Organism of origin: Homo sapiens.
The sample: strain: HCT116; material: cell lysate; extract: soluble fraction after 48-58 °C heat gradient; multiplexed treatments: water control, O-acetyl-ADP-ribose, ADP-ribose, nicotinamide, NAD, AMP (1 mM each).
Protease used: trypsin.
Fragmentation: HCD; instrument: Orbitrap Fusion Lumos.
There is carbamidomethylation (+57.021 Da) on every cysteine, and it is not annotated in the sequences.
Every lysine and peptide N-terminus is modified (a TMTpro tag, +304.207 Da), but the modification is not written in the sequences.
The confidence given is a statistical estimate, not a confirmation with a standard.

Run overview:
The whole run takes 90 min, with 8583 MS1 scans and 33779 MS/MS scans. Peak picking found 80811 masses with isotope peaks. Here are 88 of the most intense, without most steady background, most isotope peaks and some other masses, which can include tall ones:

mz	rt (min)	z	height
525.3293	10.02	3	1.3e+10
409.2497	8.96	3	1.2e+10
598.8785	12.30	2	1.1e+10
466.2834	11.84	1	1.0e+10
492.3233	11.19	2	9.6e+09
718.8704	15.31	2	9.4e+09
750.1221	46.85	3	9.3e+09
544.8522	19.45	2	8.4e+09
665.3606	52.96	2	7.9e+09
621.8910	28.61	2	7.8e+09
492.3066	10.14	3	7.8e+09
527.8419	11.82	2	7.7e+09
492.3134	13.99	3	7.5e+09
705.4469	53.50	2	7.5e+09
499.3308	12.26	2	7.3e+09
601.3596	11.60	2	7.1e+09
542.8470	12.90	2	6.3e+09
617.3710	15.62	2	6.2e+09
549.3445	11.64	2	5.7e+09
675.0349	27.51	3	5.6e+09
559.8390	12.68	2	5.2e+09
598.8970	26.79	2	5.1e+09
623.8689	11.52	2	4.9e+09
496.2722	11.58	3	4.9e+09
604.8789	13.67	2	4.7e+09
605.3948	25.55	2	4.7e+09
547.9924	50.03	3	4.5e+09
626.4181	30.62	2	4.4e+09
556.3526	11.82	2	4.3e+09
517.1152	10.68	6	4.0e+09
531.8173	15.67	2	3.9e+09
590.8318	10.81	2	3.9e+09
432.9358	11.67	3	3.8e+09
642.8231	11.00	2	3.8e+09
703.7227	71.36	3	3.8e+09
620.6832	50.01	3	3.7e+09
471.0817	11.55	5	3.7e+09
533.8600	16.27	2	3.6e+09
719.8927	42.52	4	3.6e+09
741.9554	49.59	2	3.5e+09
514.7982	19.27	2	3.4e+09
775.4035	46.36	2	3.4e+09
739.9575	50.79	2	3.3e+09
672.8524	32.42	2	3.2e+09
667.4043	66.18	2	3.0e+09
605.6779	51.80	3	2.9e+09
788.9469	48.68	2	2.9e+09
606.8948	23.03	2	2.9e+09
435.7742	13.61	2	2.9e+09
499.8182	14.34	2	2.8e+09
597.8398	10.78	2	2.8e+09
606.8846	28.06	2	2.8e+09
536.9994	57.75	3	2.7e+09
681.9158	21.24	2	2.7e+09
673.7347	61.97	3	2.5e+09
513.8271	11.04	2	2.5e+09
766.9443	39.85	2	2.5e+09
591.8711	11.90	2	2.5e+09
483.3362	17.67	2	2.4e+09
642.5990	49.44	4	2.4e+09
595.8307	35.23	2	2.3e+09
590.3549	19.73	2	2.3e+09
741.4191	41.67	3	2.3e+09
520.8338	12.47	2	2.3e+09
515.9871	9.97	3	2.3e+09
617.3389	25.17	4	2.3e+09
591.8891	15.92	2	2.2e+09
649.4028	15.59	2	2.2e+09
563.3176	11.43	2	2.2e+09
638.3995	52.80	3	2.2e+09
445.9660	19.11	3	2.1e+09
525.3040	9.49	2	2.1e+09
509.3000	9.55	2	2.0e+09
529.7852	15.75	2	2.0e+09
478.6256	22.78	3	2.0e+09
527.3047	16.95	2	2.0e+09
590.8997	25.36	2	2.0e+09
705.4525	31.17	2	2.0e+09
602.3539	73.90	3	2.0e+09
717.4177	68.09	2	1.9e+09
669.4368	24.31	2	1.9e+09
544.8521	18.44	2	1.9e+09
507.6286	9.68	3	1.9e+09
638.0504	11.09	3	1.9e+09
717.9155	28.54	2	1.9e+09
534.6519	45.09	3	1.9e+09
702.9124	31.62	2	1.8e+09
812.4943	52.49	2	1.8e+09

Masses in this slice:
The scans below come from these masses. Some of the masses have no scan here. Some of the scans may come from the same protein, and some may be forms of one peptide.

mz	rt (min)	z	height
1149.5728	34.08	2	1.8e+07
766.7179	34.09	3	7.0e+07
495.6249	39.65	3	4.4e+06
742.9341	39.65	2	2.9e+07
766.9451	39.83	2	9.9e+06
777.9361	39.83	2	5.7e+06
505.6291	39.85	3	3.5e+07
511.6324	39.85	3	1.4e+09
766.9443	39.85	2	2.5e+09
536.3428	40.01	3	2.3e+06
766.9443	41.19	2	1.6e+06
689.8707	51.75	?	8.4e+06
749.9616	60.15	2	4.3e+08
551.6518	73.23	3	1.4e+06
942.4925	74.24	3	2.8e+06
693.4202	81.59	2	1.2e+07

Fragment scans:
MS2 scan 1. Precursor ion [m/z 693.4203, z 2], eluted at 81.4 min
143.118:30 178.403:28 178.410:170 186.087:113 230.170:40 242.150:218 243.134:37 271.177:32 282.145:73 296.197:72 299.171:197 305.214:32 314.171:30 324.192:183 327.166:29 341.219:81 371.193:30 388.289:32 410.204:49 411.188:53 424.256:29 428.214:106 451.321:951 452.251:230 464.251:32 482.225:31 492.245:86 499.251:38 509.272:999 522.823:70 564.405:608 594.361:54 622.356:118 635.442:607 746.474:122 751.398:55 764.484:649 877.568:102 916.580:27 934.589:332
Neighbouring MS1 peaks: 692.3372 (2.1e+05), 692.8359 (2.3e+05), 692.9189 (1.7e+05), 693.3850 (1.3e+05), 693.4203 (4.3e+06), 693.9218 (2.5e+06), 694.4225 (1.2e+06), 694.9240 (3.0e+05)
Proposed sequence: M(ox)GLEALK (0.99)
Peak identities:
509.272: b2
451.321: y1
764.484: y4
564.405: y2
635.442: y3
934.589: y6
452.251: b1
746.474: y4-H2O
622.356: b3
877.568: y5
751.398: b4
594.361: a3
243.134: internal-LE
305.214: intact tag
314.171: internal-LEA
371.193: internal-GLEA
424.256: a1
916.580: y6-H2O

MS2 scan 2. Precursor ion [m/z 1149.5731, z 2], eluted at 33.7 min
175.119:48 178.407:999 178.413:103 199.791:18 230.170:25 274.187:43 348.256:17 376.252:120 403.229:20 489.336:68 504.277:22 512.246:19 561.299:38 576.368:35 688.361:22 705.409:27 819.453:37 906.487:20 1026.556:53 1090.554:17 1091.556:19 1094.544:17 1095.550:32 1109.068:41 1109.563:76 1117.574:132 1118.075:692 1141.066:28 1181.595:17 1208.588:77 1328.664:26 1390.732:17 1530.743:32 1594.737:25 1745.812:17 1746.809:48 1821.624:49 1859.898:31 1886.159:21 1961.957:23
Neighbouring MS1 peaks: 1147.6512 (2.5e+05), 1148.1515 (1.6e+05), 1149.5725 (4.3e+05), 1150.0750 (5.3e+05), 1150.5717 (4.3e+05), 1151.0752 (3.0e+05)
Proposed sequence: ALSENSGMNPIQTM(ox)TEVR (0.95)
Peak identities:
1117.574: precursor-CH4SO++
376.252: b1
1208.588: b9
489.336: b2
1026.556: y9-CH4SO
175.119: y1
274.187: y2
819.453: b5
576.368: b3
1141.066: precursor-NH3++
705.409: b4
1328.664: y12-CH4SO
504.277: y4
688.361: y6-CH4SO
403.229: y3
906.487: b6
1091.556: y9 isotope
1090.554: y9
348.256: a1
1745.812: y16-CH4SO
1094.544: b8

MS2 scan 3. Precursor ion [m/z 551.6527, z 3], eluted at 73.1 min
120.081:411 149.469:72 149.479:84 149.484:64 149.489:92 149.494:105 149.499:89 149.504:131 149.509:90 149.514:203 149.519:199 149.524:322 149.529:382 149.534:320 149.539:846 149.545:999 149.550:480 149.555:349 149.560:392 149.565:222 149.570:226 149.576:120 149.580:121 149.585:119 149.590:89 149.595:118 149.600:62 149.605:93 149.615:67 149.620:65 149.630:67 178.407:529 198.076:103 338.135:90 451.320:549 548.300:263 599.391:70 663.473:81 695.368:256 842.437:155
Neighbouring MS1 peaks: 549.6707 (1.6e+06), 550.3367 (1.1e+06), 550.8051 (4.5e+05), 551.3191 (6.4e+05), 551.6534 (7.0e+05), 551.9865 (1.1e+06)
Proposed sequence: NEFFM(ox)LVK as its M+1 isotope (0.99)
Peak identities:
451.320: y1
120.081: imm. F
548.300: b2
695.368: b3
842.437: b4
663.473: y3

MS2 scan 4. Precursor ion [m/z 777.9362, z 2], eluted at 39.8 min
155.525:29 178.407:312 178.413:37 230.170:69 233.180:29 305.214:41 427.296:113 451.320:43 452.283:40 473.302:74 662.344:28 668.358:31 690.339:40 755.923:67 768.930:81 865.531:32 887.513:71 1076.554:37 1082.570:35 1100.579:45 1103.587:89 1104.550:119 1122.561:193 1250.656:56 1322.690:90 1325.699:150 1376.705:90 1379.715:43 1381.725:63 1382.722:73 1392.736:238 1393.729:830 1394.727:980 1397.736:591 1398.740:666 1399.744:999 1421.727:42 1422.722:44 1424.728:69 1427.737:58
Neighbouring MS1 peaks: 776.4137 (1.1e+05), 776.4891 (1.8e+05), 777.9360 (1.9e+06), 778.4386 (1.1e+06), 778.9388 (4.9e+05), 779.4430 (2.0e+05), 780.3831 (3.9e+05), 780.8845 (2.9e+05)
Proposed sequence: FSELTAEK with a sodium ion in place of a proton (+21.982 Da); the site is not settled (0.25)
Peak identities:
1104.550: b7
1103.587: y7
768.930: precursor-H2O++
887.513: y5
451.320: y1
305.214: intact tag
452.283: b1
1076.554: a7
668.358: b3

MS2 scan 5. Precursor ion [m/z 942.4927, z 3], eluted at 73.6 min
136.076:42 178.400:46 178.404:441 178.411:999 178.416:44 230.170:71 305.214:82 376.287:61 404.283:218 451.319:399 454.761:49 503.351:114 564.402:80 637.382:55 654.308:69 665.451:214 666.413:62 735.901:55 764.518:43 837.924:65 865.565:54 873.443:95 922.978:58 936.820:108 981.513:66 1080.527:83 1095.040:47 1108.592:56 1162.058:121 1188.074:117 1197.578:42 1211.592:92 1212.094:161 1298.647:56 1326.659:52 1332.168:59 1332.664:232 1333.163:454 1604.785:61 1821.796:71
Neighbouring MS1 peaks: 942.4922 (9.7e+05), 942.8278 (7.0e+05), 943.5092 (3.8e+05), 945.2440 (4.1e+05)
Proposed sequence: VVYGGGAAEISCALAVSQEADK plus a sodium ion in place of a proton (+21.982 Da), site not determined (0.40)
Peak identities:
451.319: y1
404.283: b1
1212.094: y21++ isotope
1162.058: y20++
503.351: b2
936.820: precursor-NH3+++
1211.592: y21++
1080.527: y19++
305.214: intact tag
666.413: b3
1604.785: y12
376.287: a1
1108.592: b9
637.382: y3
136.076: imm. Y

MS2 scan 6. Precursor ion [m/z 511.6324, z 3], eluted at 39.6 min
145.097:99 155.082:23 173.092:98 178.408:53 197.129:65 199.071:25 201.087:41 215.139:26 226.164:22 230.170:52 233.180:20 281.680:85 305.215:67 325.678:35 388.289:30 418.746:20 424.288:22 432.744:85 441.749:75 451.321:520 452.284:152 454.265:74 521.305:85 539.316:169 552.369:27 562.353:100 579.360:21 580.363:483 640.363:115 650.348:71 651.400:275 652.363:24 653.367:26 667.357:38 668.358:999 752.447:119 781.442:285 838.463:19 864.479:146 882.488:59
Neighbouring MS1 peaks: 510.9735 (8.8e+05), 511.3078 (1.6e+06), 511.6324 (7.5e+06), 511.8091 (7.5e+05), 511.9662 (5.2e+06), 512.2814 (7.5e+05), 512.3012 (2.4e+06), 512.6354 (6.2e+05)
Proposed sequence: FSELTAEK (0.99)
Peak identities:
668.358: b3
451.321: y1
580.363: y2
781.442: b4
651.400: y3
539.316: b2
452.284: b1
864.479: b5-H2O
752.447: y4
640.363: a3
562.353: y2-H2O
145.097: internal-TA-CO
173.092: internal-TA
521.305: b2-H2O
281.680: y2-H2O++
650.348: b3-H2O
305.215: intact tag
197.129: internal-LT-H2O
882.488: b5
201.087: internal-AE
215.139: internal-LT
155.082: internal-TA-H2O
424.288: a1
226.164: y1++

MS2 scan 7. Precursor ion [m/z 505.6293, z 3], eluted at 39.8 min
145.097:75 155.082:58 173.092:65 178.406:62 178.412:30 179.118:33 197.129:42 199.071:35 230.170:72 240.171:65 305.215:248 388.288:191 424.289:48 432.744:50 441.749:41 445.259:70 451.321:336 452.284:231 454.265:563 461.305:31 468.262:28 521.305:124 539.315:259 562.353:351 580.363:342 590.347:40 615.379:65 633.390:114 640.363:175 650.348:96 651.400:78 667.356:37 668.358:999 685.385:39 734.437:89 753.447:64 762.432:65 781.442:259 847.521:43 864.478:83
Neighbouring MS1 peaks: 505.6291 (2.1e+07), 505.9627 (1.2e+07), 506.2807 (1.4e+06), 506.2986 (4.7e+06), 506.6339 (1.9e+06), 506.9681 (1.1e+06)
Proposed sequence: no confident match

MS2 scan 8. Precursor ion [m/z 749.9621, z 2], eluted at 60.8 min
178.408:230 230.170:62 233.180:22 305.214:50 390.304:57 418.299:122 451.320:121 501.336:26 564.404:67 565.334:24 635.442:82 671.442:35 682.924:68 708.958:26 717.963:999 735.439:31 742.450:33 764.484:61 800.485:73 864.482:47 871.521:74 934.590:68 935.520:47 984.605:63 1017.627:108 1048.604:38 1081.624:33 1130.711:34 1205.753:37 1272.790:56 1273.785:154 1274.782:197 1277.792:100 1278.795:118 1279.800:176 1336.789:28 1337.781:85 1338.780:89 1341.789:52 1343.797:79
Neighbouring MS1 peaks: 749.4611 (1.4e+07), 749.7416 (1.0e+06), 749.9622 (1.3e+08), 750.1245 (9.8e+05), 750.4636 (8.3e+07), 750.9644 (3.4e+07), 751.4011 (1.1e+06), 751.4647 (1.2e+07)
Compared with scan 1, this peptide measures about 113.08 Da heavier. The peaks in common include that scan's y1, y2, y3, y4 and y6. Moved by the same mass: scan 1's b1 to 565.334 (b2 here), b3 to 735.439 (b4 here), b4 to 864.482 (b5 here).
Proposed sequence: LM(ox)GLEALK (0.99)
Peak identities:
717.963: precursor-CH4SO++
418.299: b1
451.320: y1
1017.627: y7-CH4SO
635.442: y3
871.521: b6-CH4SO
800.485: b5-CH4SO
934.590: y6
564.404: y2
984.605: b7-CH4SO
764.484: y4
390.304: a1
305.214: intact tag
935.520: b6
864.482: b5
1048.604: b7
671.442: b4-CH4SO
1081.624: y7
735.439: b4
501.336: b2-CH4SO
565.334: b2

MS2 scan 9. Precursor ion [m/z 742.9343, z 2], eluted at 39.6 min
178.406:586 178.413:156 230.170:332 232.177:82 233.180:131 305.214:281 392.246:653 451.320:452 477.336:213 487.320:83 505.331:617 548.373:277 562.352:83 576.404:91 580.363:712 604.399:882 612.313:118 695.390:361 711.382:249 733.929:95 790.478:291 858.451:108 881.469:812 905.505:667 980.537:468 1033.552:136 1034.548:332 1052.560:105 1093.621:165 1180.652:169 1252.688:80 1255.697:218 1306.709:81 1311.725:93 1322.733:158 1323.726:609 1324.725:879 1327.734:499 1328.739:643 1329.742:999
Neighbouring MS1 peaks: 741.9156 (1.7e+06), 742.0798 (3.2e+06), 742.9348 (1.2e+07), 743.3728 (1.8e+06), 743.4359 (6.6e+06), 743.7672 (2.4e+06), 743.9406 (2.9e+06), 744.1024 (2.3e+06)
Proposed sequence: SIVWDEK (0.99)
Peak identities:
604.399: b3
881.469: y4
580.363: y2
905.505: b5
392.246: b1
505.331: b2
980.537: y5
451.320: y1
695.390: y3
1034.548: b6
790.478: b4
305.214: intact tag
477.336: a2
1093.621: y6
733.929: precursor-H2O++
576.404: a3
487.320: b2-H2O
562.352: y2-H2O

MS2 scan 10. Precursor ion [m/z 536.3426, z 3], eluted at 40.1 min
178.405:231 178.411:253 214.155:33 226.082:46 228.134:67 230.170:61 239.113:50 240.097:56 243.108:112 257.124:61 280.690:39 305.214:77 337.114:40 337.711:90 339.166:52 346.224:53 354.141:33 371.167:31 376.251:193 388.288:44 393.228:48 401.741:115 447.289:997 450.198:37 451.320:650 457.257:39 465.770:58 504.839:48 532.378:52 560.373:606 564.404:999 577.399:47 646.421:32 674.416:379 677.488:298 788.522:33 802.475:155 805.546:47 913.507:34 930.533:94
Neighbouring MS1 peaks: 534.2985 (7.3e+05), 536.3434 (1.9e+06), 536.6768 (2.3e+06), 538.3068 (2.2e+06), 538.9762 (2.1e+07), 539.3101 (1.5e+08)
Proposed sequence: AALNQQILK (0.99)
Peak identities:
564.404: y2
447.289: b2
451.320: y1
560.373: b3
674.416: b4
677.488: y3
376.251: b1
802.475: b5
243.108: internal-NQ
930.533: b6
305.214: intact tag
228.134: internal-LN
257.124: internal-QQ
532.378: a3
805.546: y4
913.507: b6-NH3
788.522: y4-NH3
646.421: a4
371.167: internal-NQQ

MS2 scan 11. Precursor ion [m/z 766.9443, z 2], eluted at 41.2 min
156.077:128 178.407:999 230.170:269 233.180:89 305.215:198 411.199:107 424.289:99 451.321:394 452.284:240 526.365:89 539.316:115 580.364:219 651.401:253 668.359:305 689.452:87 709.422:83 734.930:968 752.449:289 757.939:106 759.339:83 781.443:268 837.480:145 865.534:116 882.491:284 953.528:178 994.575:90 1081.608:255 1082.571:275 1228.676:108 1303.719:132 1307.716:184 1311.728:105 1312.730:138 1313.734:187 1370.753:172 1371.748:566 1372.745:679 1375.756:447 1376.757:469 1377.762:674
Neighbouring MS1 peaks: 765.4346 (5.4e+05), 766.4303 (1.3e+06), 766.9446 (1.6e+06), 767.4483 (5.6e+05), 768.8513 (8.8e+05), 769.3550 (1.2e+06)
The same neutral mass as scan 6, at another charge, but 2 min later. Recurring here: that scan's b2, b3, b4, b5, y1, y2, y3 and y4.
Proposed sequence: FSELTAEK (0.99)
Peak identities:
451.321: y1
668.359: b3
752.449: y4
882.491: b5
1082.571: b7
781.443: b4
1081.608: y7
651.401: y3
452.284: b1
580.364: y2
305.215: intact tag
953.528: b6
865.534: y5
539.316: b2
757.939: precursor-H2O++
424.289: a1
994.575: y6

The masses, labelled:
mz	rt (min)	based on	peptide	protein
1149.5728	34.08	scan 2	ALSENSGMNPIQTM(ox)TEVR	CCT5
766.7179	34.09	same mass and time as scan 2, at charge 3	ALSENSGMNPIQTM(ox)TEVR	CCT5
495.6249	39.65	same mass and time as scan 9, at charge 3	SIVWDEK	SEC16A
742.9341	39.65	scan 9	SIVWDEK	SEC16A
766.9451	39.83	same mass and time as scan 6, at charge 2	FSELTAEK	CCT5
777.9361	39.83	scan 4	FSELTAEK with a sodium ion in place of a proton (+21.982 Da); the site is not settled (only a guess)	CCT5, if the peptide is right
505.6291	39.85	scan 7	unknown	-
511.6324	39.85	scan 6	FSELTAEK	CCT5
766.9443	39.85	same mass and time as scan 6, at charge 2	FSELTAEK	CCT5
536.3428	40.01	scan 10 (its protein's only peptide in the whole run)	AALNQQILK	RHPN2 (rests on one peptide)
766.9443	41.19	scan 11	FSELTAEK	CCT5
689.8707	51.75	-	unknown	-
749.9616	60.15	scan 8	LM(ox)GLEALK	CCT5
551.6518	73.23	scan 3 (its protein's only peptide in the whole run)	NEFFM(ox)LVK as its M+1 isotope	RHPN2 (or a close relative) (rests on one peptide)
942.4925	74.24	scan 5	VVYGGGAAEISCALAVSQEADK and a sodium ion in place of a proton (+21.982 Da), position not fixed by the fragments (only a guess)	CCT5, if the peptide is right
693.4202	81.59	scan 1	M(ox)GLEALK	CCT5

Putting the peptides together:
- Scans 1, 2, 6, 8 and 11: 4 peptides of T-complex protein 1 subunit epsilon (CCT5, P48643). These scans cover residues 28-35, 345-352 and 461-478 of its 541 residues. Scans 4 and 5 may belong here too.
- Scans 3 and 10: 2 peptides of Rhophilin-2 (RHPN2, Q8IUC4). These scans cover residues 41-49 and 302-309 of its 686 residues. 1 of the peptides could also come from a close relative.